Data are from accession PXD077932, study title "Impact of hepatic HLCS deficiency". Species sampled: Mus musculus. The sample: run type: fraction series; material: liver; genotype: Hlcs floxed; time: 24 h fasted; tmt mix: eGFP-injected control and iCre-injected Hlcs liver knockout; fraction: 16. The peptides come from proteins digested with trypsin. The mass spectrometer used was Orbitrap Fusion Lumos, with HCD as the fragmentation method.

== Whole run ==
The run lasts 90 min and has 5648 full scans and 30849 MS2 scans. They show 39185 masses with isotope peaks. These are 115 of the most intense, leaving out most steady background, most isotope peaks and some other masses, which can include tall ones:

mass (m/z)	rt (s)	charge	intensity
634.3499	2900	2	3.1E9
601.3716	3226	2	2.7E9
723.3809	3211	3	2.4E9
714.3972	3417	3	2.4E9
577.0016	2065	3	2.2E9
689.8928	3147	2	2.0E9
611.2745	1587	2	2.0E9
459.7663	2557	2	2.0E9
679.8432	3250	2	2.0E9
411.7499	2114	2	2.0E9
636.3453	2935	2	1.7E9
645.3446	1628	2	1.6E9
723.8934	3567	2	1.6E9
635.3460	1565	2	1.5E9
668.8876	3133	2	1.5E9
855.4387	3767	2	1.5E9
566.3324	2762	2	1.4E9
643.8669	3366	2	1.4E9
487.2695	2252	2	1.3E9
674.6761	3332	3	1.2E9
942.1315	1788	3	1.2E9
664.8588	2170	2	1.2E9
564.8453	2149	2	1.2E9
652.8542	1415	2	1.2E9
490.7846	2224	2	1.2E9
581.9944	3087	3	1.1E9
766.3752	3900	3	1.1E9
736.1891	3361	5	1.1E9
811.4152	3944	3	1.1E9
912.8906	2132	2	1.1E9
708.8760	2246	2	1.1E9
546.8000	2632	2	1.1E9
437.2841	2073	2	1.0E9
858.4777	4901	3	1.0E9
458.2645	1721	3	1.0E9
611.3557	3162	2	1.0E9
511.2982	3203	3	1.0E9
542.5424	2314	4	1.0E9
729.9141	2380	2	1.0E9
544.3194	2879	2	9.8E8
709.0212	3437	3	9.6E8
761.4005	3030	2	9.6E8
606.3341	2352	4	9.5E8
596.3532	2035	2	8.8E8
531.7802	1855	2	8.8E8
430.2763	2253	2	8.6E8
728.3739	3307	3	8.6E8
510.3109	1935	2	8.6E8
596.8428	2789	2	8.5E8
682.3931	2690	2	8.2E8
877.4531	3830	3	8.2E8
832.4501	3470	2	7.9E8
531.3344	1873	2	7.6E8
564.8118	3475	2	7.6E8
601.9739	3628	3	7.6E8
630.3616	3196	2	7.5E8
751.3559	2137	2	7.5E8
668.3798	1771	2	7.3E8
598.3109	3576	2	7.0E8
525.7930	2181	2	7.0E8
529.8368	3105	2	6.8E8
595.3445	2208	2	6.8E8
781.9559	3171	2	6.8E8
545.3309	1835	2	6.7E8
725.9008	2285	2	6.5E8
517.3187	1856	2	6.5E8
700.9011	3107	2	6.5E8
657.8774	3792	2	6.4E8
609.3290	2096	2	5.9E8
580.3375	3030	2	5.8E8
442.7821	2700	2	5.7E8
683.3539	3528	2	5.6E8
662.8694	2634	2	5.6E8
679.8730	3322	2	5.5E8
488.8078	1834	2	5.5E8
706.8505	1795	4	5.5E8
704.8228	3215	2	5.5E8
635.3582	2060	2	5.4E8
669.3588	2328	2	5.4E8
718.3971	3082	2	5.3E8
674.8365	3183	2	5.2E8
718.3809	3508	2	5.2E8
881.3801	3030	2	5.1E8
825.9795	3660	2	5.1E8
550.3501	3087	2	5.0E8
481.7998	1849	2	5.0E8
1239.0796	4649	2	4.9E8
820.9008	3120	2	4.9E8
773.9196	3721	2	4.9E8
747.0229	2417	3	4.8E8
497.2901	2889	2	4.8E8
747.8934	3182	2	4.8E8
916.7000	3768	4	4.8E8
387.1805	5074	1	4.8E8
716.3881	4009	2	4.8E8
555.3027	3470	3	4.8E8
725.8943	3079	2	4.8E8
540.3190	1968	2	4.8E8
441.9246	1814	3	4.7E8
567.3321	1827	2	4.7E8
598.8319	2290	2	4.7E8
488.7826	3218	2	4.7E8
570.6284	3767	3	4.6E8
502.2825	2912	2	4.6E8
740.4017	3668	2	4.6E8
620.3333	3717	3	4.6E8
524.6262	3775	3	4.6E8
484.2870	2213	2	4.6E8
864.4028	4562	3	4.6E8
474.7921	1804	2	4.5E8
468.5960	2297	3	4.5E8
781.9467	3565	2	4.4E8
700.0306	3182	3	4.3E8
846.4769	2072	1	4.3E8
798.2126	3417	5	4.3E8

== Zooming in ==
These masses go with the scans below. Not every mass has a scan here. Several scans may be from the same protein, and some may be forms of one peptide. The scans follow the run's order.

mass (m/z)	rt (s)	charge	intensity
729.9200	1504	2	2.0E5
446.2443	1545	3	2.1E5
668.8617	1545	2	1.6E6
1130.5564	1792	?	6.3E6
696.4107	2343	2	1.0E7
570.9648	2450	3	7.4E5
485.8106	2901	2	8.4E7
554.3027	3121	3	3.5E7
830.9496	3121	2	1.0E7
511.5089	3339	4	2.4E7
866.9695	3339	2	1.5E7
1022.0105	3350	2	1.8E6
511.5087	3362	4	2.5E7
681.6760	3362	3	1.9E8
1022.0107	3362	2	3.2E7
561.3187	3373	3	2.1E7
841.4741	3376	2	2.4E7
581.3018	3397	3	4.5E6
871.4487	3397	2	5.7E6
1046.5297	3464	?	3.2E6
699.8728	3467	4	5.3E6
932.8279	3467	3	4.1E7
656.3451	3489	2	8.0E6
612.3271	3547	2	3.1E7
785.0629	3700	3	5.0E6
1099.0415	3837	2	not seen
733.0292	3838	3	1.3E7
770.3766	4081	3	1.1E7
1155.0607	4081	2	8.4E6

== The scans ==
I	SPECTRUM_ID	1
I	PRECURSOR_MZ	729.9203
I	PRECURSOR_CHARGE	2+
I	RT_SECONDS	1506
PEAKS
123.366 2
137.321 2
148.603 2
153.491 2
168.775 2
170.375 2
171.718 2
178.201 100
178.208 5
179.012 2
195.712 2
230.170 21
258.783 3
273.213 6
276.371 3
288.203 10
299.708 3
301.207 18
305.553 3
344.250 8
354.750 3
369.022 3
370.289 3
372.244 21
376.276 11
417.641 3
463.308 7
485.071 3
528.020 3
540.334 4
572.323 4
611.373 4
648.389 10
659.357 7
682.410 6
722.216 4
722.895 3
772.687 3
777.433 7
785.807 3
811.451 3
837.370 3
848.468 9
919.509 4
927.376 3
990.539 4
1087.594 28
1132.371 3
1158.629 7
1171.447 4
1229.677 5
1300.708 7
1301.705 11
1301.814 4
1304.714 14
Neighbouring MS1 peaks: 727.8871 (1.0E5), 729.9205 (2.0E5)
What it could be:
  [+229.1629]-AAPAAAEGQSK[+229.1629], 99%
Source protein: Cyclin-dependent kinase 10 (Cdk10, Q3UMM4)
Matched peaks: 1087.59 y(9), 372.24 b(2), 230.17 whole tag, 301.21 b(1), 376.28 y(1), 648.39 y(4), 848.47 y(6), 344.25 a(2), 1158.63 y(10), 463.31 y(2), 777.43 y(5), 273.21 a(1), 682.41 b(6), 919.51 y(7), 540.33 b(4), 611.37 b(5), 990.54 y(8), 811.45 b(7)

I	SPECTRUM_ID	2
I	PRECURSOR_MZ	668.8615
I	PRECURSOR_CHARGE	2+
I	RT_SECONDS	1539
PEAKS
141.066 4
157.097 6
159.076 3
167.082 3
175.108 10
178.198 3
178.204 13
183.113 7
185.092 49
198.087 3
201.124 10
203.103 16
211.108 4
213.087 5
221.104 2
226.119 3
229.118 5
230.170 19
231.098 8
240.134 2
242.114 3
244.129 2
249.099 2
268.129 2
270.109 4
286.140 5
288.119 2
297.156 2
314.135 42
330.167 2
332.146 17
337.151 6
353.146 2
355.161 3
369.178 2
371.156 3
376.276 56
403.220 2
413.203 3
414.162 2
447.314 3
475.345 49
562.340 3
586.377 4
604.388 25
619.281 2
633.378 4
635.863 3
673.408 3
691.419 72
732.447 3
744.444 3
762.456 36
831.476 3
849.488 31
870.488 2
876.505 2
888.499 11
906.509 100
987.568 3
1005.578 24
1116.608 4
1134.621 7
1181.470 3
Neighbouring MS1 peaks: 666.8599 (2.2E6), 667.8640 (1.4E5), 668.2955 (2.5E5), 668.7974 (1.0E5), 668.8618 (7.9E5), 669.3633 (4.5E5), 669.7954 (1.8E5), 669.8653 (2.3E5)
What it could be:
  TTEVGSASEVK[+229.1629], 99%
Source protein: Band 4.1-like protein 2 (Epb41l2, O70318)
Matched peaks: 906.51 y(7), 691.42 y(4), 376.28 y(1), 185.09 b(2)-18, 475.35 y(2), 314.14 b(3)-18, 762.46 y(5), 849.49 y(6), 604.39 y(3), 1005.58 y(8), 230.17 whole tag, 332.15 b(3), 203.10 b(2), 888.50 y(7)-18, 201.12 internal EV-28, 175.11 a(2), 231.10 internal TE, 1134.62 y(9), 157.10 internal VG, 213.09 internal TE-18, 286.14 internal EVG, 229.12 internal EV, 141.07 internal SA-18, 211.11 internal EV-18, 270.11 internal ASE-18, 586.38 y(3)-18, 1116.61 y(9)-18, 987.57 y(8)-18, 159.08 internal SA, 413.20 b(4)-18, 226.12 internal VGS-18, 831.48 y(6)-18, 744.44 y(5)-18, 673.41 y(4)-18, 244.13 internal VGS, 268.13 internal EVG-18, 288.12 internal ASE, 330.17 internal TEV

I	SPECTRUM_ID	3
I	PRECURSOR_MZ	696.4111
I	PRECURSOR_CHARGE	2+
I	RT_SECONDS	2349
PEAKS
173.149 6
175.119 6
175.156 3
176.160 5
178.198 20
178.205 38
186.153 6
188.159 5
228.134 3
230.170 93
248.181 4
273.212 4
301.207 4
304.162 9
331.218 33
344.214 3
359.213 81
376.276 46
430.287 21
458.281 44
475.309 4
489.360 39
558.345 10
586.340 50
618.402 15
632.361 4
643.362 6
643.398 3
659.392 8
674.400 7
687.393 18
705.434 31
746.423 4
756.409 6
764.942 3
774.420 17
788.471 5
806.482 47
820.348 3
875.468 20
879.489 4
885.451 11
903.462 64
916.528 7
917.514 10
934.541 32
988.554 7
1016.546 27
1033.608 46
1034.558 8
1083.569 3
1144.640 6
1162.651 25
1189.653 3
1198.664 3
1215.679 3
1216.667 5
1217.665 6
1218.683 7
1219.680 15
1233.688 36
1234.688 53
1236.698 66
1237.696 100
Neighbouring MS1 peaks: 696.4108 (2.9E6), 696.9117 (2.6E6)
What it could be:
  [+229.1629]-EVQTSELK[+229.1629], 99%
Source protein: Band 4.1-like protein 2 (Epb41l2, O70318)
Matched peaks: 230.17 whole tag, 359.21 b(1), 903.46 b(6), 586.34 b(3), 806.48 y(5), 376.28 y(1), 1033.61 y(7), 458.28 b(2), 489.36 y(2), 331.22 a(1), 934.54 y(6), 705.43 y(4), 1016.55 b(7), 430.29 a(2), 875.47 a(6), 687.39 b(4), 774.42 b(5), 618.40 y(3), 885.45 b(6)-18, 558.35 a(3), 917.51 y(6)-17, 659.39 a(4), 988.55 a(7), 916.53 y(6)-18, 756.41 b(5)-18, 788.47 y(5)-18, 746.42 a(5), 344.21 y(4)-18^2+, 228.13 internal VQ

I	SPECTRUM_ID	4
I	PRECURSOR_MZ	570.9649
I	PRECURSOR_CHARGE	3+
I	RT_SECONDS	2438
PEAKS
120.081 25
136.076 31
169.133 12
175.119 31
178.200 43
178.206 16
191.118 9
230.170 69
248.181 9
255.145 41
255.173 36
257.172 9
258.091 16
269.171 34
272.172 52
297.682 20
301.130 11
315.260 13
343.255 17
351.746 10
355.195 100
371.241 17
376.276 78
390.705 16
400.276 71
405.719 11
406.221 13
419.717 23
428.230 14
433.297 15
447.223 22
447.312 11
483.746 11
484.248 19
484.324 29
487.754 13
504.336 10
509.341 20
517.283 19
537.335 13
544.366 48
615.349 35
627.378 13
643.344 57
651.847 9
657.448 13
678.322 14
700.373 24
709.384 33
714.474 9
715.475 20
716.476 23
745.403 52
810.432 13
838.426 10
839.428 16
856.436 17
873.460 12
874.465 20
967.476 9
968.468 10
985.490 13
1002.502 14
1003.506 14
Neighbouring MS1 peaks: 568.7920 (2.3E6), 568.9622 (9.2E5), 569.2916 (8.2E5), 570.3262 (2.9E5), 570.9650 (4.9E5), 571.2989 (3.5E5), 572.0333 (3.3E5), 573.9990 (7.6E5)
What it could be:
  [+229.1629]-LGHGDEQTC[+57.0215]LVPR, 99%
Source protein: Inhibitor of Bruton tyrosine kinase (Ibtk, Q6ZPR6)
Matched peaks: 355.20 b(5)^2+, 400.28 b(2), 230.17 whole tag, 745.40 y(6), 272.17 y(2), 255.15 y(2)-17, 269.17 b(3)^2+, 709.38 b(5), 175.12 y(1), 484.32 y(4), 419.72 b(6)^2+, 509.34 a(3), 297.68 b(4)^2+, 856.44 y(7)-17, 343.26 b(1), 371.24 y(3), 1003.51 y(8) isotope, 1002.50 y(8), 428.23 y(7)-18^2+, 810.43 a(6), 537.34 b(3), 315.26 a(1), 873.46 y(7), 483.75 b(7)^2+, 838.43 b(6)

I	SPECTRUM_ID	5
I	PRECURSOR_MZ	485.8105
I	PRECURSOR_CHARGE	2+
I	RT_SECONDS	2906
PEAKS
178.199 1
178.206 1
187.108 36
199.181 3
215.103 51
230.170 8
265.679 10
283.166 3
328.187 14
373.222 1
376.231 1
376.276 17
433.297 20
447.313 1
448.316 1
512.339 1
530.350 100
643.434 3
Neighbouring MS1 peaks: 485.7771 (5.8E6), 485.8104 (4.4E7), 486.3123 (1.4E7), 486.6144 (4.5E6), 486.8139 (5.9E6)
What it could be:
  DVLIPGK[+229.1629], 99%
Source protein: Endoplasmic reticulum resident protein 44 (Erp44, Q9D1Q6)
Matched peaks: 530.35 y(3), 215.10 b(2), 187.11 a(2), 433.30 y(2), 376.28 y(1), 328.19 b(3), 230.17 whole tag, 643.43 y(4), 512.34 y(3)-18

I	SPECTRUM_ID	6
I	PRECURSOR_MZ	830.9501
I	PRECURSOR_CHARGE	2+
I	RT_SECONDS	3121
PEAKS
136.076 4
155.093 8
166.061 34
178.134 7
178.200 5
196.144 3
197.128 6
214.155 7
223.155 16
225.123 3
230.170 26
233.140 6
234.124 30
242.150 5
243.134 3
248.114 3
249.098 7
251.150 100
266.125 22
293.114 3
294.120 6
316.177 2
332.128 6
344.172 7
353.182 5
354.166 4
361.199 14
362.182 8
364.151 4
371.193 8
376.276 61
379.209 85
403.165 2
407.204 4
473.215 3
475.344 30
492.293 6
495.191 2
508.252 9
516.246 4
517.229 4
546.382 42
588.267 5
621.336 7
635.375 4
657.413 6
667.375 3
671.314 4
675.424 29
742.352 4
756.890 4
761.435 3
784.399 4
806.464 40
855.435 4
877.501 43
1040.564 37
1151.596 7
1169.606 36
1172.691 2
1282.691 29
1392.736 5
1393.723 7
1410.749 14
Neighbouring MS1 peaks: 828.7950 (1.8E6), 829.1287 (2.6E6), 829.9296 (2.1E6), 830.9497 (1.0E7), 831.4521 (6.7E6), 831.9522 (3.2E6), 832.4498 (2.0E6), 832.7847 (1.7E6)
What it could be:
  IHQIEYAMEAVK[+229.1629], 99%
Source protein: Proteasome subunit alpha type-1 (Psma1, Q9R1P4)
Matched peaks: 251.15 b(2), 379.21 b(3), 376.28 y(1), 877.50 y(6), 546.38 y(3), 806.46 y(5), 1040.56 y(7), 1169.61 y(8), 475.34 y(2), 675.42 y(4), 1282.69 y(9), 230.17 whole tag, 266.13 internal HQ, 223.16 a(2), 1410.75 y(10), 361.20 b(3)-18, 508.25 internal HQIE, 362.18 b(3)-17, 371.19 internal QIE, 214.16 internal QI-28, 1393.72 y(10)-17, 1151.60 y(8)-18, 621.34 b(5), 233.14 b(2)-18, 492.29 b(4), 332.13 internal AME, 657.41 y(4)-18, 353.18 internal QIE-18, 242.15 internal QI, 1392.74 y(10)-18, 855.44 b(7), 784.40 b(6), 136.08 Y immonium, 364.15 internal EYA, 225.12 internal IE-18, 243.13 internal IE, 293.11 internal EY, 403.17 internal AMEA, 495.19 internal EYAM

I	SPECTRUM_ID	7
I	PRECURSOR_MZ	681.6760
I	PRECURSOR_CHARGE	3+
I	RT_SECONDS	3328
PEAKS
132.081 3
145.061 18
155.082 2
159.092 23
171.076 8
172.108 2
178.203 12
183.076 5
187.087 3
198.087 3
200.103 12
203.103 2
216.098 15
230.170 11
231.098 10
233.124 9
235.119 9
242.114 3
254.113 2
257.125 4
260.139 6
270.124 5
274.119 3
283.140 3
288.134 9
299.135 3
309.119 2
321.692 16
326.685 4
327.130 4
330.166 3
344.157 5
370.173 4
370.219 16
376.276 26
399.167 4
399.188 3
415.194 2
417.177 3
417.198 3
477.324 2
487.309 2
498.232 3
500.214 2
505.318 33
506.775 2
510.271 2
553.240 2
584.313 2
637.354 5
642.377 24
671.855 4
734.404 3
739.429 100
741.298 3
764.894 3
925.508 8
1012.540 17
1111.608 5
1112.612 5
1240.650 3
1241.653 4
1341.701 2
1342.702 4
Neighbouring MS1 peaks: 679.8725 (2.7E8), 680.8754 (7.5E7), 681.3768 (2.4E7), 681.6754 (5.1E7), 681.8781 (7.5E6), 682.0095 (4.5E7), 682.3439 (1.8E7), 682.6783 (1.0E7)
What it could be:
  SGAQATWTEVSWPHEK[+229.1629], 99%
Source protein: Hemopexin (Hpx, Q91X72)
Matched peaks: 739.43 y(4), 505.32 y(2), 376.28 y(1), 642.38 y(3), 159.09 W immonium, 145.06 b(2), 1012.54 y(6), 370.22 y(4)^2+, 321.69 y(3)^2+, 216.10 b(3), 200.10 internal AQ, 230.17 whole tag, 231.10 internal TE, 235.12 internal PH, 288.13 internal TW, 925.51 y(5), 260.14 internal TW-28, 1112.61 y(7) isotope, 344.16 b(4), 1111.61 y(7), 270.12 internal TW-18, 1241.65 y(8) isotope, 399.17 internal WTE-18, 327.13 b(4)-17, 257.13 internal GAQ, 198.09 b(3)-18, 1240.65 y(8), 274.12 internal SW, 417.18 internal WTE, 330.17 internal TEV, 417.20 internal TEVS, 498.23 b(6)-18, 203.10 internal TE-28, 1341.70 y(9), 487.31 y(2)-18, 172.11 internal AQ-28, 506.78 y(6)^2+, 415.19 b(5)

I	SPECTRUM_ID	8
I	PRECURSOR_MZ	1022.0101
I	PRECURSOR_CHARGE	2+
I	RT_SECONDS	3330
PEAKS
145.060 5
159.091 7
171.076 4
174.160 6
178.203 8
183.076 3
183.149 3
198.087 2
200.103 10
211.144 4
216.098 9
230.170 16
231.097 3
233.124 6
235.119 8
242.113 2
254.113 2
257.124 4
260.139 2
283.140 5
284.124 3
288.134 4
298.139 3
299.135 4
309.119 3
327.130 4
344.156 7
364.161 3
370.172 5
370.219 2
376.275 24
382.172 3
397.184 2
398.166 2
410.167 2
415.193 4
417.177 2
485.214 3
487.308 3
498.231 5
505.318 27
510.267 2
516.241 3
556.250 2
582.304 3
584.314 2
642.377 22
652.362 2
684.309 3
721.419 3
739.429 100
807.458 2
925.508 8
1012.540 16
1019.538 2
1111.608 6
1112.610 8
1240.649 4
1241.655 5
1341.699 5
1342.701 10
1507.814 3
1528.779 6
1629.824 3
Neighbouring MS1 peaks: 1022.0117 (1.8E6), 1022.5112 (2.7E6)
Same neutral mass as scan 7, at another charge and at about the same time. Shared peaks include that scan's y(2), y(3), y(4), y(5), y(6), y(7), y(8) and y(9).
What it could be:
  SGAQATWTEVSWPHEK[+229.1629], 99%
Source protein: Hemopexin (Hpx, Q91X72)
Matched peaks: 739.43 y(4), 505.32 y(2), 376.28 y(1), 642.38 y(3), 230.17 whole tag, 1012.54 y(6), 200.10 internal AQ, 216.10 b(3), 235.12 internal PH, 925.51 y(5), 1112.61 y(7) isotope, 344.16 b(4), 159.09 W immonium, 1111.61 y(7), 1241.66 y(8) isotope, 145.06 b(2), 498.23 b(6)-18, 1341.70 y(9), 415.19 b(5), 327.13 b(4)-17, 257.12 internal GAQ, 288.13 internal TW, 1240.65 y(8), 516.24 b(6), 721.42 y(4)-18, 364.16 internal PHE, 684.31 b(7)-18, 487.31 y(2)-18, 231.10 internal TE, 260.14 internal TW-28, 398.17 b(5)-17, 397.18 b(5)-18, 198.09 b(3)-18, 417.18 internal WTE

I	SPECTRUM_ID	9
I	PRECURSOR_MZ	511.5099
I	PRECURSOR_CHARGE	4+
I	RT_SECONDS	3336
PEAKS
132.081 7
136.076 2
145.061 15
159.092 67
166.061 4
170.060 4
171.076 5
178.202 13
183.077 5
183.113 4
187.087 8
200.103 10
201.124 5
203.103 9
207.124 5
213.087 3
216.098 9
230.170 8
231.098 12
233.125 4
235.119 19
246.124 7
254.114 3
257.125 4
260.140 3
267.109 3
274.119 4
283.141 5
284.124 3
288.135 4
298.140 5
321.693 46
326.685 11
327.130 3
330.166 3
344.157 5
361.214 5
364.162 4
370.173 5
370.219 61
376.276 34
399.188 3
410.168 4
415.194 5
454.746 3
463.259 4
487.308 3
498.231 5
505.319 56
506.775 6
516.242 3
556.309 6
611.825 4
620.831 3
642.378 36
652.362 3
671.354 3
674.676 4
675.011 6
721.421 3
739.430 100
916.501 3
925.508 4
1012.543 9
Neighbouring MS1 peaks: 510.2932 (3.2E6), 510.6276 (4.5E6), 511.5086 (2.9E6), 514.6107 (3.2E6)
Same neutral mass as scan 7, in a different charge state and at about the same time. Shared peaks include scan 7's y(2), y(3), y(3)^2+, y(4), y(4)^2+, y(5), y(6) and y(6)^2+.
What it could be:
  SGAQATWTEVSWPHEK[+229.1629], 99%
Source protein: Hemopexin (Hpx, Q91X72)
Matched peaks: 739.43 y(4), 159.09 W immonium, 370.22 y(4)^2+, 505.32 y(2), 321.69 y(3)^2+, 642.38 y(3), 376.28 y(1), 235.12 internal PH, 145.06 b(2), 231.10 internal TE, 200.10 internal AQ, 203.10 internal TE-28, 1012.54 y(6), 216.10 b(3), 230.17 whole tag, 246.12 internal SW-28, 506.78 y(6)^2+, 556.31 y(7)^2+, 498.23 b(6)-18, 361.21 y(4)-18^2+, 344.16 b(4), 207.12 internal PH-28, 415.19 b(5), 463.26 y(5)^2+, 611.83 y(8)-18^2+, 925.51 y(5), 274.12 internal SW, 364.16 internal PHE, 257.13 internal GAQ, 288.14 internal TW, 487.31 y(2)-18, 516.24 b(6), 260.14 internal TW-28, 213.09 internal TE-18, 620.83 y(8)^2+, 267.11 internal HE, 671.35 y(9)^2+, 454.75 y(5)-17^2+, 721.42 y(4)-18, 327.13 b(4)-17, 330.17 internal TEV

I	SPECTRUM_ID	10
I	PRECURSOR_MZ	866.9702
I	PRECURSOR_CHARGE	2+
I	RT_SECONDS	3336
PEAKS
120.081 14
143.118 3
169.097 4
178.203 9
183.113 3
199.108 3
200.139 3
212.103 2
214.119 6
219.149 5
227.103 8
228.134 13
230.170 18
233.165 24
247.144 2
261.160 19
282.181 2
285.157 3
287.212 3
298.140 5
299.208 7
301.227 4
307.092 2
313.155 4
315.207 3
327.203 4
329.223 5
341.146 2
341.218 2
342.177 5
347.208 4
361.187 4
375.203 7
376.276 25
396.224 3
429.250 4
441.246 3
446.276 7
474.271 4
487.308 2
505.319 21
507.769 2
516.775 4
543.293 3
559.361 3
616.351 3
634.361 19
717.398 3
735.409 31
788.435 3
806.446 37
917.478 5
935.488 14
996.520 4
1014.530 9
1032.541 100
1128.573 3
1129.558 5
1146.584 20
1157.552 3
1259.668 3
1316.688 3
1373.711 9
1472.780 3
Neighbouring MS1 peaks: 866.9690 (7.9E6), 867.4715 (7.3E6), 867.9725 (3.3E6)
What it could be:
  IFVGGLNPEATEEK[+229.1629], 99%
Source protein: Heterogeneous nuclear ribonucleoprotein A/B (Hnrnpab, Q99020)
Matched peaks: 1032.54 y(7), 806.45 y(5), 735.41 y(4), 376.28 y(1), 233.17 a(2), 505.32 y(2), 1146.58 y(8), 261.16 b(2), 634.36 y(3), 230.17 whole tag, 120.08 F immonium, 935.49 y(6), 228.13 internal LN, 1014.53 y(7)-18, 1373.71 y(11), 227.10 internal PE, 446.28 a(5), 214.12 internal VGG, 917.48 y(6)-18, 342.18 internal GGLN, 219.15 internal FV-28, 1129.56 y(8)-17, 298.14 internal PEA, 474.27 b(5), 516.78 y(7)^2+, 327.20 internal VGGL, 361.19 internal FVGG, 1316.69 y(10), 788.44 y(5)-18, 1472.78 y(12), 199.11 internal PE-28, 616.35 y(3)-18, 1128.57 y(8)-18, 1259.67 y(9), 200.14 internal LN-28, 285.16 internal GLN, 717.40 y(4)-18, 247.14 internal FV, 507.77 y(7)-18^2+, 212.10 internal NP, 487.31 y(2)-18, 341.15 internal NPE

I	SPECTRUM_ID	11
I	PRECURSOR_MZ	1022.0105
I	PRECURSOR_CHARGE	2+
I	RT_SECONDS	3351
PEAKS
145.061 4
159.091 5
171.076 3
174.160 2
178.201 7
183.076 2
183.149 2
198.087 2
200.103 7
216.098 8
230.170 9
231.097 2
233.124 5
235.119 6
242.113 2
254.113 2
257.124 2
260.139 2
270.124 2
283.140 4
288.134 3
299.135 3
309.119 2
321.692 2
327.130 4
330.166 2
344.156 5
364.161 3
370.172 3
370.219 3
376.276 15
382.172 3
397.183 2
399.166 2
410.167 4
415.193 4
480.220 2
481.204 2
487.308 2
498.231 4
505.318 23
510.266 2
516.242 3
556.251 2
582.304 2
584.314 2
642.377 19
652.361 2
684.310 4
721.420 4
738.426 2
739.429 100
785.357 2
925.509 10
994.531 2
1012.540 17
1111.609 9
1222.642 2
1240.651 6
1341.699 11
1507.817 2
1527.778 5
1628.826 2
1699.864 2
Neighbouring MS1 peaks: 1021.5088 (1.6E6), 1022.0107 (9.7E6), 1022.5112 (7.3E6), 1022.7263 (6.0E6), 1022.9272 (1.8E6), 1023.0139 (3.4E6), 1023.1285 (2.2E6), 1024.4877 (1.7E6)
Same neutral mass as scan 7, at another charge and at about the same time. The peaks in common include that scan's y(2), y(3), y(4), y(5), y(6), y(7), y(8) and y(9).
What it could be:
  SGAQATWTEVSWPHEK[+229.1629], 99%
Source protein: Hemopexin (Hpx, Q91X72)
Matched peaks: 739.43 y(4), 505.32 y(2), 642.38 y(3), 1012.54 y(6), 376.28 y(1), 1341.70 y(9), 925.51 y(5), 1111.61 y(7), 230.17 whole tag, 216.10 b(3), 200.10 internal AQ, 1240.65 y(8), 235.12 internal PH, 344.16 b(4), 1527.78 y(10), 159.09 W immonium, 415.19 b(5), 498.23 b(6)-18, 684.31 b(7)-18, 327.13 b(4)-17, 721.42 y(4)-18, 145.06 b(2), 288.13 internal TW, 516.24 b(6), 364.16 internal PHE, 270.12 internal TW-18, 487.31 y(2)-18, 231.10 internal TE, 1628.83 y(11), 1222.64 y(8)-18, 397.18 b(5)-18, 785.36 b(8)-18, 257.12 internal GAQ, 198.09 b(3)-18, 1699.86 y(12), 260.14 internal TW-28, 994.53 y(6)-18, 330.17 internal TEV

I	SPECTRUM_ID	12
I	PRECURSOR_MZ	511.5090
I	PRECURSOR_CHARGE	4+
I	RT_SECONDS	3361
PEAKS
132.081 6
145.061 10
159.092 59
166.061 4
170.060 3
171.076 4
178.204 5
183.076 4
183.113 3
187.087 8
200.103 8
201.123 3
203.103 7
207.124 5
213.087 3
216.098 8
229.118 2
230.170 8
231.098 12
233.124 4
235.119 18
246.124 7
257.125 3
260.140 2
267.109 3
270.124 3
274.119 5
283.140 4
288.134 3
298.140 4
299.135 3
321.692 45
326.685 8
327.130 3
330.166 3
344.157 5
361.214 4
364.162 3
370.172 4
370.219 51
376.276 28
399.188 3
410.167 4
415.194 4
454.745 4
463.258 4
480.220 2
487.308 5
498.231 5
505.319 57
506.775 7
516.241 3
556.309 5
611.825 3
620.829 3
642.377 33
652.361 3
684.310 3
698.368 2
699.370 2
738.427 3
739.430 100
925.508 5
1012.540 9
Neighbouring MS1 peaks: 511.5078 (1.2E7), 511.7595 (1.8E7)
Same neutral mass as scan 11, at another charge and at about the same time. The peaks in common include that scan's b(5), b(6), y(1), y(2), y(3), y(4), y(5) and y(6).
What it could be:
  SGAQATWTEVSWPHEK[+229.1629], 99%
Source protein: Hemopexin (Hpx, Q91X72)
Matched peaks: 739.43 y(4), 159.09 W immonium, 505.32 y(2), 370.22 y(4)^2+, 321.69 y(3)^2+, 642.38 y(3), 376.28 y(1), 235.12 internal PH, 231.10 internal TE, 145.06 b(2), 1012.54 y(6), 200.10 internal AQ, 230.17 whole tag, 216.10 b(3), 246.12 internal SW-28, 203.10 internal TE-28, 506.78 y(6)^2+, 344.16 b(4), 274.12 internal SW, 925.51 y(5), 556.31 y(7)^2+, 498.23 b(6)-18, 207.12 internal PH-28, 487.31 y(2)-18, 415.19 b(5), 454.75 y(5)-17^2+, 361.21 y(4)-18^2+, 463.26 y(5)^2+, 257.13 internal GAQ, 611.83 y(8)-18^2+, 620.83 y(8)^2+, 516.24 b(6), 201.12 internal EV-28, 288.13 internal TW, 327.13 b(4)-17, 267.11 internal HE, 213.09 internal TE-18, 364.16 internal PHE, 684.31 b(7)-18, 330.17 internal TEV, 270.12 internal TW-18, 260.14 internal TW-28, 229.12 internal EV

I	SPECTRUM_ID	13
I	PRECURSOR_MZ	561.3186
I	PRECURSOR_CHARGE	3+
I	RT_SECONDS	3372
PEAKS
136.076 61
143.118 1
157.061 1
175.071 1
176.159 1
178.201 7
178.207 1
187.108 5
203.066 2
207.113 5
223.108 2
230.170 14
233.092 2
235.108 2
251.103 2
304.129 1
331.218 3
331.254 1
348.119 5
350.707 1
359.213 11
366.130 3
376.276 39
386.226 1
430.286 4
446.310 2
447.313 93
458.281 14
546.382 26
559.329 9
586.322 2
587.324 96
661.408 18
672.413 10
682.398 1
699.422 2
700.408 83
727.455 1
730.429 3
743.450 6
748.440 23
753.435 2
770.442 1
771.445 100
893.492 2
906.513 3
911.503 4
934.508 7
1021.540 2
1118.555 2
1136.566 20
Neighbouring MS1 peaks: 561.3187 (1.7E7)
What it could be:
  [+229.1629]-EVEIAYSDVAK[+229.1629], 99%
Source protein: Chloride intracellular channel protein 4 (Clic4, Q9QYB1)
Matched peaks: 771.45 b(5), 587.32 b(3), 447.31 y(2), 700.41 b(4), 136.08 Y immonium, 376.28 y(1), 546.38 y(3), 748.44 y(5), 1136.57 b(8), 661.41 y(4), 230.17 whole tag, 458.28 b(2), 359.21 b(1), 672.41 a(4), 559.33 a(3), 934.51 b(6), 743.45 a(5), 207.11 internal AY-28, 348.12 internal YSD-18, 911.50 y(6), 430.29 a(2), 730.43 y(5)-18, 366.13 internal YSD, 331.22 a(1), 906.51 a(6), 233.09 internal YS-18, 203.07 internal SD, 223.11 internal YS-28, 235.11 internal AY, 1021.54 b(7), 251.10 internal YS, 893.49 y(6)-18, 1118.56 b(8)-18, 753.44 b(5)-18, 682.40 b(4)-18, 175.07 internal SD-28

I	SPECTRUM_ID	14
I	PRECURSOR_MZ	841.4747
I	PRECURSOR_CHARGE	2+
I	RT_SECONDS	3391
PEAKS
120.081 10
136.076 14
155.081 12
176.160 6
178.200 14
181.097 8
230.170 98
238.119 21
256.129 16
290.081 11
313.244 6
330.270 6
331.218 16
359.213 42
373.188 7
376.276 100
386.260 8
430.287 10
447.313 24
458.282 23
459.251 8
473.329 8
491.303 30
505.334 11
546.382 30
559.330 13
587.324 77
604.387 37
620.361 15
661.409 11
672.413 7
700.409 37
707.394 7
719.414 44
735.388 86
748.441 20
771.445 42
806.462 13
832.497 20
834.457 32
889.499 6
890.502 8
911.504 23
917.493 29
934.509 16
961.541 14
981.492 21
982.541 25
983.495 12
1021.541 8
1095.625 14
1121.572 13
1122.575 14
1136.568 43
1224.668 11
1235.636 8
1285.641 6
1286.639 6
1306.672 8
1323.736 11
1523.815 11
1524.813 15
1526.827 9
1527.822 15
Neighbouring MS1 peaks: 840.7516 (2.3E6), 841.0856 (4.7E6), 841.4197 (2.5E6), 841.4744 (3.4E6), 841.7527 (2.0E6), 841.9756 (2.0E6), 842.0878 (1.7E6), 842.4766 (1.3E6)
Same neutral mass as scan 13, at another charge and at about the same time. Shared peaks include scan 13's b(7), b(8), y(1), y(2), y(3), y(4), y(5) and y(6).
What it could be:
  [+229.1629]-EVEIAYSDVAK[+229.1629], 99%
Source protein: Chloride intracellular channel protein 4 (Clic4, Q9QYB1)
Matched peaks: 376.28 y(1), 230.17 whole tag, 587.32 b(3), 1136.57 b(8), 771.45 b(5), 359.21 b(1), 700.41 b(4), 546.38 y(3), 982.54 y(7), 447.31 y(2), 911.50 y(6), 458.28 b(2), 748.44 y(5), 331.22 a(1), 934.51 b(6), 1095.63 y(8), 136.08 Y immonium, 559.33 a(3), 661.41 y(4), 1224.67 y(9), 1323.74 y(10), 430.29 a(2), 1306.67 b(10), 1235.64 b(9), 1021.54 b(7), 672.41 a(4)

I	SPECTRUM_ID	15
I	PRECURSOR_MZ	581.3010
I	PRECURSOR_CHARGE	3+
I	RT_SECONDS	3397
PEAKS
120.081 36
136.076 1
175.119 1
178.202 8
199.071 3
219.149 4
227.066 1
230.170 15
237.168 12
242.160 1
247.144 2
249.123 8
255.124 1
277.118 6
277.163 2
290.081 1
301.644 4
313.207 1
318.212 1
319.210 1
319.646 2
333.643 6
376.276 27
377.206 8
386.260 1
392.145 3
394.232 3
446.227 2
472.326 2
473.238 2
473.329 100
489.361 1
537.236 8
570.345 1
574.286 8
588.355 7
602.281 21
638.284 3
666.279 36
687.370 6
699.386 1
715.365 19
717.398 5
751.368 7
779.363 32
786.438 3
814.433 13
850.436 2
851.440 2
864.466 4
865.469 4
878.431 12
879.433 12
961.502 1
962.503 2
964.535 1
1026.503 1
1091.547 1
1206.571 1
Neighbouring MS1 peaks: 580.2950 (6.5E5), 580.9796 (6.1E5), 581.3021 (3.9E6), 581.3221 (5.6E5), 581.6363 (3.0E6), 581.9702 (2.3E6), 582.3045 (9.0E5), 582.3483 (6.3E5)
What it could be:
  [+229.1629]-M[+15.9949]C[+57.0215]EIVFEDPK[+229.1629], 99%
Source protein: Bifunctional glutamate/proline--tRNA ligase (Eprs1, Q8CGC7)
Matched peaks: 473.33 y(2), 666.28 b(3), 120.08 F immonium, 779.36 b(4), 376.28 y(1), 602.28 b(3)-64, 715.37 b(4)-64, 230.17 whole tag, 814.43 b(5)-64, 879.43 b(5) isotope, 878.43 b(5), 237.17 y(2)^2+, 249.12 internal FE-28, 377.21 b(1), 537.24 b(2), 751.37 a(4), 588.36 y(3), 277.12 internal FE, 717.40 y(4), 865.47 y(5) isotope, 864.47 y(5), 219.15 internal VF-28, 392.15 internal FED, 638.28 a(3), 473.24 b(2)-64, 247.14 internal VF, 850.44 a(5), 570.35 y(3)-18, 290.08 internal C[+57.0215]E, 699.39 y(4)-18, 961.50 b(6)-64

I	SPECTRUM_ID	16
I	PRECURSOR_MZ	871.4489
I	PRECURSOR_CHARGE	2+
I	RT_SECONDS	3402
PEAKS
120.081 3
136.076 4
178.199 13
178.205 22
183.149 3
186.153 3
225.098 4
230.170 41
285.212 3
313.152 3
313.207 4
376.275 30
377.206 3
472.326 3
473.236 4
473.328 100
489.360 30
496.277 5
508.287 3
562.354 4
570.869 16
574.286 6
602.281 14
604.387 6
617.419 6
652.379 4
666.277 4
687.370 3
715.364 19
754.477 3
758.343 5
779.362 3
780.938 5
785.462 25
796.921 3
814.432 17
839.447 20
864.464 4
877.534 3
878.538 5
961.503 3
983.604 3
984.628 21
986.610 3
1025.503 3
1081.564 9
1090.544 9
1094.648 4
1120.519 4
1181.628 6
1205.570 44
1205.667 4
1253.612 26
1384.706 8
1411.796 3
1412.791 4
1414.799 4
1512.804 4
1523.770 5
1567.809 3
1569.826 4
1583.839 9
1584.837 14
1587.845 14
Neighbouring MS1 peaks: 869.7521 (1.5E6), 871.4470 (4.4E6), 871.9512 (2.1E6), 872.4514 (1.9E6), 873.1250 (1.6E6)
Same neutral mass as scan 15, at another charge and at about the same time. Shared peaks include scan 15's b(1), b(3), b(4), y(1), y(2) and y(5).
What it could be:
  [+229.1629]-M[+15.9949]C[+57.0215]EIVFEDPK[+229.1629], 99%
Source protein: Bifunctional glutamate/proline--tRNA ligase (Eprs1, Q8CGC7)
Matched peaks: 473.33 y(2), 1205.57 b(8)-64, 230.17 whole tag, 376.28 y(1), 839.45 p-64^2+, 715.36 b(4)-64, 814.43 b(5)-64, 602.28 b(3)-64, 1090.54 b(7)-64, 473.24 b(2)-64, 1205.67 y(8), 864.46 y(5), 666.28 b(3), 377.21 b(1), 961.50 b(6)-64, 120.08 F immonium, 779.36 b(4), 1025.50 b(6)

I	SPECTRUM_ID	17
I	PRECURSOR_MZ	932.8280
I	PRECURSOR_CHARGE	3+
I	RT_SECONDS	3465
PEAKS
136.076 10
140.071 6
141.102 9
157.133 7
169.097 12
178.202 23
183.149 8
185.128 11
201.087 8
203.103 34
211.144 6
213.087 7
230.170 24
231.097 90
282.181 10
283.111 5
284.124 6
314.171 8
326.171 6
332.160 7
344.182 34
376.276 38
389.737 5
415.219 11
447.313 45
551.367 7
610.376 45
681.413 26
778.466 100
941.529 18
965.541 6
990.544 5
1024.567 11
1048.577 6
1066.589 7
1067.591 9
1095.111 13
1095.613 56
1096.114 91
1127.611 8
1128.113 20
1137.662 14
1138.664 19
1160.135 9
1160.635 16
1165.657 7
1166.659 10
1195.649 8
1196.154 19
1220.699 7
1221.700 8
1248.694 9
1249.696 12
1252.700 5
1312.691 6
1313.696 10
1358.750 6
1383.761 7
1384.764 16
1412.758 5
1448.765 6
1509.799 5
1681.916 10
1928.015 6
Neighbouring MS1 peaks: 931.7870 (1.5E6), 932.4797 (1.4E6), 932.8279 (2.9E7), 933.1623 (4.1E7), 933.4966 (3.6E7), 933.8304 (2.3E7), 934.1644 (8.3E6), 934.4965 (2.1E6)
What it could be:
  TELAEPIAIRPTSETVM[+15.9949]YPAYAK[+229.1629], 85%
Source protein: Bifunctional glutamate/proline--tRNA ligase (Eprs1, Q8CGC7)
Matched peaks: 778.47 y(5), 231.10 b(2), 447.31 y(2), 610.38 y(3), 376.28 y(1), 344.18 b(3), 203.10 a(2), 681.41 y(4), 230.17 whole tag, 941.53 y(6), 169.10 internal PA, 185.13 internal LA, 415.22 b(4), 1024.57 y(7)-64, 136.08 Y immonium, 282.18 internal PIA, 141.10 internal PA-28, 201.09 internal AE, 183.15 internal PI-28, 314.17 internal ELA, 213.09 b(2)-18, 332.16 internal YPA, 157.13 internal LA-28, 551.37 internal PIAIR, 211.14 internal PI, 326.17 b(3)-18, 389.74 y(5)^2+

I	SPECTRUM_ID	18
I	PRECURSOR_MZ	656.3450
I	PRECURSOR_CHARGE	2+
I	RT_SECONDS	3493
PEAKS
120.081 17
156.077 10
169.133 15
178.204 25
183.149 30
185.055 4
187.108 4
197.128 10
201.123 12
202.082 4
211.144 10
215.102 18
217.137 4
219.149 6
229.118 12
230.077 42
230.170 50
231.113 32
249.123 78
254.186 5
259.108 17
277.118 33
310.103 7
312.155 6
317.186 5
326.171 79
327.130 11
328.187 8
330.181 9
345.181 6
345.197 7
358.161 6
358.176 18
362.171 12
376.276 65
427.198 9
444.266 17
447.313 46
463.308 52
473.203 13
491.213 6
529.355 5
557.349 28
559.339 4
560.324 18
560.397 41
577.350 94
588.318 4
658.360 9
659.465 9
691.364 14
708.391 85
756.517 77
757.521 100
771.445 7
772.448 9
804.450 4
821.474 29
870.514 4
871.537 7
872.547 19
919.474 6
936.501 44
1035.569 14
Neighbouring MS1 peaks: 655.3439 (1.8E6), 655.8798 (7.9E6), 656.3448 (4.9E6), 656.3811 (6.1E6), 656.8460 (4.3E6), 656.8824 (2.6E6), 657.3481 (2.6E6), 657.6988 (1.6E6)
What it could be:
  EFVDLMNSK[+229.1629], 99%
Source protein: Gamma-butyrobetaine dioxygenase (Bbox1, Q924Y0)
Matched peaks: 577.35 y(3), 708.39 y(4), 249.12 a(2), 376.28 y(1), 463.31 y(2), 230.17 whole tag, 936.50 y(6), 277.12 b(2), 821.47 y(5), 560.32 y(3)-17, 215.10 internal VD, 358.18 b(3)-18, 120.08 F immonium, 259.11 b(2)-18, 691.36 y(4)-17, 1035.57 y(7), 473.20 b(4)-18, 362.17 internal FVD, 229.12 internal DL, 201.12 internal DL-28, 328.19 internal VDL, 919.47 y(6)-17, 491.21 b(4), 559.34 y(3)-18, 804.45 y(5)-17, 202.08 internal NS, 187.11 internal VD-28

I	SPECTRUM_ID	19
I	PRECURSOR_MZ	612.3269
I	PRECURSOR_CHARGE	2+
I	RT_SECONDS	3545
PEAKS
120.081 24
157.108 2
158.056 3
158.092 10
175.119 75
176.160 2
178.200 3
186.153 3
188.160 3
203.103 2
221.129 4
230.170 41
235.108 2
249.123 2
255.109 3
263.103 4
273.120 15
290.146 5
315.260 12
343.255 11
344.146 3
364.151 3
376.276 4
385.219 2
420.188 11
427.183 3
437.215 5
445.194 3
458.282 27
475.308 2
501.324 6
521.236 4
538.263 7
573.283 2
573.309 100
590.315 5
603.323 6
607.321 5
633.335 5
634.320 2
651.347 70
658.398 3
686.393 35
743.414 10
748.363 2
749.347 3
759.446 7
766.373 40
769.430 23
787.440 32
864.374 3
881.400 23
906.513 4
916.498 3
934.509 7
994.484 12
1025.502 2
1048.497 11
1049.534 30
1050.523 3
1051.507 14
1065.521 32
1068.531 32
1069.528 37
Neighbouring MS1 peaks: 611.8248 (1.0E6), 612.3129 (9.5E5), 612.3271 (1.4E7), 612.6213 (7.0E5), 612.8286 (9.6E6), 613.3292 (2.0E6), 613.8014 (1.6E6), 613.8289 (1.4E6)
What it could be:
  [+229.1629]-IDDLTFDR, 99%
Source protein: Gamma-butyrobetaine dioxygenase (Bbox1, Q924Y0)
Matched peaks: 573.31 b(3), 175.12 y(1), 651.35 y(5), 230.17 whole tag, 766.37 y(6), 686.39 b(4), 787.44 b(5), 1049.53 b(7), 458.28 b(2), 120.08 F immonium, 769.43 b(5)-18, 881.40 y(7), 273.12 y(2)-17, 315.26 a(1), 343.26 b(1), 420.19 y(3)-17, 158.09 y(1)-17, 934.51 b(6), 759.45 a(5), 538.26 y(4), 603.32 p-18^2+, 437.22 y(3), 633.34 y(5)-18, 290.15 y(2), 906.51 a(6), 521.24 y(4)-17, 221.13 internal TF-28, 263.10 internal FD, 916.50 b(6)-18, 445.19 internal DDLT, 364.15 internal TFD, 864.37 y(7)-17, 344.15 internal DDL, 658.40 a(4), 749.35 y(6)-17, 634.32 y(5)-17, 235.11 internal FD-28, 157.11 y(1)-18, 748.36 y(6)-18, 249.12 internal TF

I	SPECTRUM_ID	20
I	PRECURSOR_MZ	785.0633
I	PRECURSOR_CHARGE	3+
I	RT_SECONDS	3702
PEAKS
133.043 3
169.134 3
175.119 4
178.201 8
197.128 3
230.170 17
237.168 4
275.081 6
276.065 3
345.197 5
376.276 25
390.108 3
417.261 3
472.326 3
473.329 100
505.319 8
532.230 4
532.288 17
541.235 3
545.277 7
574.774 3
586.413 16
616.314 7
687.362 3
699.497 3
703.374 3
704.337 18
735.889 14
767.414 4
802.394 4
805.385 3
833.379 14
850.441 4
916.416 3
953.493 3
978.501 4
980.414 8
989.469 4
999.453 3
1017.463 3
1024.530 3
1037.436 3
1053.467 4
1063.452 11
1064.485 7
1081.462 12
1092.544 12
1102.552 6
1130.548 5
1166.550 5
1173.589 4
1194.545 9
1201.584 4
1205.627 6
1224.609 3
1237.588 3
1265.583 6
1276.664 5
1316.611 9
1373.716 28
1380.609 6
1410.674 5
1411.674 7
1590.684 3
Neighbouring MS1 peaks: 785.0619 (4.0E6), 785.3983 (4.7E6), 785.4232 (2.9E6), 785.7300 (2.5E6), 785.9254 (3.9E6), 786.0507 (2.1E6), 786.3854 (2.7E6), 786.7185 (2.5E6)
What it could be:
  RFLDGDEM[+15.9949]TLADC[+57.0215]NLLPK[+229.1629], 99%
Source protein: Chloride intracellular channel protein 4 (Clic4, Q9QYB1)
Matched peaks: 473.33 y(2), 376.28 y(1), 704.34 b(6), 230.17 whole tag, 532.29 b(4), 586.41 y(3), 833.38 b(7), 1081.46 b(9), 1063.45 b(9)-18, 1316.61 b(12)-64, 1194.55 b(10), 980.41 b(8), 1380.61 b(12), 275.08 internal C[+57.0215]N, 1265.58 b(11), 1130.55 b(10)-64, 1166.55 a(10), 1201.58 b(11)-64, 532.23 b(9)-18^2+, 237.17 y(2)^2+, 1053.47 a(9), 276.07 internal DC[+57.0215], 417.26 b(3), 1237.59 a(11), 699.50 y(4), 390.11 internal DC[+57.0215]N, 1017.46 b(9)-64, 916.42 b(8)-64, 541.24 b(9)^2+, 133.04 C(cam) immonium, 1590.68 b(14)-64, 805.39 a(7)

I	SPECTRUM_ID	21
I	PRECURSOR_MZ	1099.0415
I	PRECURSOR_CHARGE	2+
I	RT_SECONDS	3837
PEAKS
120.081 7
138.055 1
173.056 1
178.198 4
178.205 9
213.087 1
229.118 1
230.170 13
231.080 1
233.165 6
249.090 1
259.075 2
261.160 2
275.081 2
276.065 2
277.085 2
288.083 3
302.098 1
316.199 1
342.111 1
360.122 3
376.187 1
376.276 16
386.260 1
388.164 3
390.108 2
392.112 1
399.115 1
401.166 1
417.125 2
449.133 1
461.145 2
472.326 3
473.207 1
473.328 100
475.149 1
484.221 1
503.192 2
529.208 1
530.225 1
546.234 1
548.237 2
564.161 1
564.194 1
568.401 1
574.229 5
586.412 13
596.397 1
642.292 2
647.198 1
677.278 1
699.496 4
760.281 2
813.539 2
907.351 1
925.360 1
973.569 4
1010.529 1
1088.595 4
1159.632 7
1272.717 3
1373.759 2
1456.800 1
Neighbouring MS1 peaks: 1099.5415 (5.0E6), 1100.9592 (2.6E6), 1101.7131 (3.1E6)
Compared with scan 20, this peptide measures about 156.10 Da lighter. Recurring here: scan 20's y(1), y(2), y(3) and y(4). Shifted by that mass: that scan's b(3) to 261.16 (b(2) here), b(4) to 376.19 (b(3) here), b(6) to 548.24 (b(5) here), b(7) to 677.28 (b(6) here), b(9) to 925.36 (b(8) here).
What it could be:
  FLDGDEM[+15.9949]TLADC[+57.0215]NLLPK[+229.1629], 99%
Source protein: Chloride intracellular channel protein 4 (Clic4, Q9QYB1)
Matched peaks: 473.33 y(2), 376.28 y(1), 230.17 whole tag, 586.41 y(3), 120.08 F immonium, 1159.63 y(8), 233.17 a(2), 1088.60 y(7), 973.57 y(6), 699.50 y(4), 288.08 internal DGD, 388.16 internal C[+57.0215]NL, 1272.72 y(9), 277.09 internal EM[+15.9949], 503.19 internal DC[+57.0215]NL, 275.08 internal C[+57.0215]N, 813.54 y(5), 417.13 internal DGDE, 261.16 b(2), 259.08 internal EM[+15.9949]-18, 390.11 internal DC[+57.0215]N, 276.07 internal DC[+57.0215], 461.15 internal ADC[+57.0215]N, 1373.76 y(10), 548.24 b(5), 907.35 b(8)-18, 568.40 y(3)-18, 530.23 b(5)-18, 231.08 internal M[+15.9949]T-18, 302.10 internal GDE, 376.19 b(3), 229.12 internal LD, 173.06 internal DG, 401.17 internal LDGD, 249.09 internal M[+15.9949]T, 1456.80 y(11)-64, 677.28 b(6), 449.13 internal GDEM[+15.9949], 925.36 b(8), 392.11 internal DEM[+15.9949]

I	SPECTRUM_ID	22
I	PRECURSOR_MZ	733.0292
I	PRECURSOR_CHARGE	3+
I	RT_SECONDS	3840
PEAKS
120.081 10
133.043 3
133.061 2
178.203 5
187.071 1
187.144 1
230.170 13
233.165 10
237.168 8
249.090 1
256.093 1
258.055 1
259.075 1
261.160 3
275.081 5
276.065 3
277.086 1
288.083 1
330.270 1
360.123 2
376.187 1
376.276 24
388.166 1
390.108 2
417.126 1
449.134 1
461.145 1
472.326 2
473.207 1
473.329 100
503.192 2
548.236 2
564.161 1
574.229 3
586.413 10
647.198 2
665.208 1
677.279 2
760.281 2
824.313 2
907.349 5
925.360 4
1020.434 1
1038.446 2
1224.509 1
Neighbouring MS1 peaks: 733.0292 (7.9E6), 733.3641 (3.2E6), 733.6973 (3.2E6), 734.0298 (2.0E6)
The same neutral mass as scan 21, at another charge and at about the same time. Recurring here: that scan's b(2), b(3), b(5), b(6), b(8), y(1), y(2) and y(3).
What it could be:
  FLDGDEM[+15.9949]TLADC[+57.0215]NLLPK[+229.1629], 99%
Source protein: Chloride intracellular channel protein 4 (Clic4, Q9QYB1)
Matched peaks: 473.33 y(2), 376.28 y(1), 230.17 whole tag, 120.08 F immonium, 586.41 y(3), 233.17 a(2), 237.17 y(2)^2+, 907.35 b(8)-18, 275.08 internal C[+57.0215]N, 925.36 b(8), 261.16 b(2), 276.07 internal DC[+57.0215], 133.04 C(cam) immonium, 548.24 b(5), 390.11 internal DC[+57.0215]N, 1038.45 b(9), 824.31 b(7), 503.19 internal DC[+57.0215]NL, 677.28 b(6), 376.19 b(3), 288.08 internal DGD, 449.13 internal GDEM[+15.9949], 259.08 internal EM[+15.9949]-18, 249.09 internal M[+15.9949]T, 1224.51 b(11), 1020.43 b(9)-18, 417.13 internal DGDE, 388.17 internal C[+57.0215]NL, 277.09 internal EM[+15.9949], 187.07 internal AD, 461.15 internal ADC[+57.0215]N

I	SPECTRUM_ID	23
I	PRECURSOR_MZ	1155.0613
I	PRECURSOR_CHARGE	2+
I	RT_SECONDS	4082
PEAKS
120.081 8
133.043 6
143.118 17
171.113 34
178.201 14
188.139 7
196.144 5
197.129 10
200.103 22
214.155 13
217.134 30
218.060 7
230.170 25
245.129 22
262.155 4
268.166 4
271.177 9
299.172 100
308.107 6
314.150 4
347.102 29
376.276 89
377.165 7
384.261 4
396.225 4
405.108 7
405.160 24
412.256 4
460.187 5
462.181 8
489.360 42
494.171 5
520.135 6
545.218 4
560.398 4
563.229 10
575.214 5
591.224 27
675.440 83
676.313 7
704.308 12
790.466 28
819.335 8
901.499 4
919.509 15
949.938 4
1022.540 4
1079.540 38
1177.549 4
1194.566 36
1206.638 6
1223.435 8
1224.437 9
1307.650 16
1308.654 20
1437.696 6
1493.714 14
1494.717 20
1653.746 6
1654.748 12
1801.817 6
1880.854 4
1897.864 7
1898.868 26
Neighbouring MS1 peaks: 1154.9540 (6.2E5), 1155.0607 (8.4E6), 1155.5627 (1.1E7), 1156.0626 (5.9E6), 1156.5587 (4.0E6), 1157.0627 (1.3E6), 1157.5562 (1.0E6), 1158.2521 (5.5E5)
What it could be:
  VAQIPFC[+57.0215]GEIDC[+57.0215]EDWIK[+229.1629], 99%
Source protein: Bifunctional glutamate/proline--tRNA ligase (Eprs1, Q8CGC7)
Matched peaks: 299.17 b(3), 376.28 y(1), 675.44 y(3), 489.36 y(2), 1079.54 y(6), 1194.57 y(7), 171.11 b(2), 217.13 internal PF-28, 347.10 internal C[+57.0215]GE, 790.47 y(4), 591.22 internal PFC[+57.0215]GE, 230.17 whole tag, 405.16 internal PFC[+57.0215], 245.13 internal PF, 200.10 internal AQ, 1494.72 y(10) isotope, 1308.65 y(8) isotope, 143.12 a(2), 1307.65 y(8), 919.51 y(5), 1493.71 y(10), 704.31 internal PFC[+57.0215]GEI, 271.18 a(3), 120.08 F immonium, 462.18 internal PFC[+57.0215]G, 405.11 internal DC[+57.0215]E, 218.06 internal C[+57.0215]G, 1897.86 y(13), 308.11 internal FC[+57.0215], 520.14 internal DC[+57.0215]ED, 133.04 C(cam) immonium, 1653.75 y(11), 494.17 internal FC[+57.0215]GE, 460.19 internal C[+57.0215]GEI, 412.26 b(4), 1177.55 y(7)-17, 384.26 a(4), 1880.85 y(13)-17, 901.50 y(5)-18

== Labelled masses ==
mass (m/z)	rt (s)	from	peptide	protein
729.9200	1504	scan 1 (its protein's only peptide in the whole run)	[+229.1629]-AAPAAAEGQSK[+229.1629]	Cdk10 (rests on one peptide)
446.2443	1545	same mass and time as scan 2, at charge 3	TTEVGSASEVK[+229.1629]	Epb41l2
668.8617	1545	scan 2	TTEVGSASEVK[+229.1629]	Epb41l2
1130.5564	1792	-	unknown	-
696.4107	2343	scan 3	[+229.1629]-EVQTSELK[+229.1629]	Epb41l2
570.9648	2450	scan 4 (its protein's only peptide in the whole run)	[+229.1629]-LGHGDEQTC[+57.0215]LVPR	Ibtk (rests on one peptide)
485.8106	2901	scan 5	DVLIPGK[+229.1629]	Erp44
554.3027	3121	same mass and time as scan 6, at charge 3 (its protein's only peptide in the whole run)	IHQIEYAMEAVK[+229.1629]	Psma1 (rests on one peptide)
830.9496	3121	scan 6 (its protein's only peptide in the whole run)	IHQIEYAMEAVK[+229.1629]	Psma1 (rests on one peptide)
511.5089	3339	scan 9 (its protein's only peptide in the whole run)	SGAQATWTEVSWPHEK[+229.1629]	Hpx (rests on one peptide)
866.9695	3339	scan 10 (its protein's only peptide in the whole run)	IFVGGLNPEATEEK[+229.1629]	Hnrnpab (rests on one peptide)
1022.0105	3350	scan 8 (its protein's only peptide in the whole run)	SGAQATWTEVSWPHEK[+229.1629]	Hpx (rests on one peptide)
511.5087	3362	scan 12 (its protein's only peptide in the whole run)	SGAQATWTEVSWPHEK[+229.1629]	Hpx (rests on one peptide)
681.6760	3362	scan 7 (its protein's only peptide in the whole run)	SGAQATWTEVSWPHEK[+229.1629]	Hpx (rests on one peptide)
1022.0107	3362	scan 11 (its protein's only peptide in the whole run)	SGAQATWTEVSWPHEK[+229.1629]	Hpx (rests on one peptide)
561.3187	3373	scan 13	[+229.1629]-EVEIAYSDVAK[+229.1629]	Clic4
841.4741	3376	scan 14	[+229.1629]-EVEIAYSDVAK[+229.1629]	Clic4
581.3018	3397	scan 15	[+229.1629]-M[+15.9949]C[+57.0215]EIVFEDPK[+229.1629]	Eprs1
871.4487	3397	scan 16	[+229.1629]-M[+15.9949]C[+57.0215]EIVFEDPK[+229.1629]	Eprs1
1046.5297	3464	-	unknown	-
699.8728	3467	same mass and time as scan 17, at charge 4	TELAEPIAIRPTSETVM[+15.9949]YPAYAK[+229.1629]	Eprs1
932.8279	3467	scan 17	TELAEPIAIRPTSETVM[+15.9949]YPAYAK[+229.1629]	Eprs1
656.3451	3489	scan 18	EFVDLMNSK[+229.1629]	Bbox1
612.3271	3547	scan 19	[+229.1629]-IDDLTFDR	Bbox1
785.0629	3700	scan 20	RFLDGDEM[+15.9949]TLADC[+57.0215]NLLPK[+229.1629]	Clic4
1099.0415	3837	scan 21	FLDGDEM[+15.9949]TLADC[+57.0215]NLLPK[+229.1629]	Clic4
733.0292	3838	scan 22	FLDGDEM[+15.9949]TLADC[+57.0215]NLLPK[+229.1629]	Clic4
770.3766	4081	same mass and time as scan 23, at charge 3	VAQIPFC[+57.0215]GEIDC[+57.0215]EDWIK[+229.1629]	Eprs1
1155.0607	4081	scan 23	VAQIPFC[+57.0215]GEIDC[+57.0215]EDWIK[+229.1629]	Eprs1

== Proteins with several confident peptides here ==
- Scans 2 and 3: 2 peptides of Band 4.1-like protein 2 (Epb41l2, O70318). These scans cover residues 2-12 and 189-196 of its 988 residues.
- Scans 13, 14, 20, 21 and 22: 3 peptides of Chloride intracellular channel protein 4 (Clic4, Q9QYB1). These scans cover residues 177-194 and 239-249 of its 253 residues.
- Scans 15, 16, 17 and 23: 3 peptides of Bifunctional glutamate/proline--tRNA ligase (Eprs1, Q8CGC7). These scans cover residues 1110-1132, 1251-1260 and 1442-1458 of its 1512 residues.
- Scans 18 and 19: 2 peptides of Gamma-butyrobetaine dioxygenase (Bbox1, Q924Y0). These scans cover residues 64-71 and 316-324 of its 387 residues.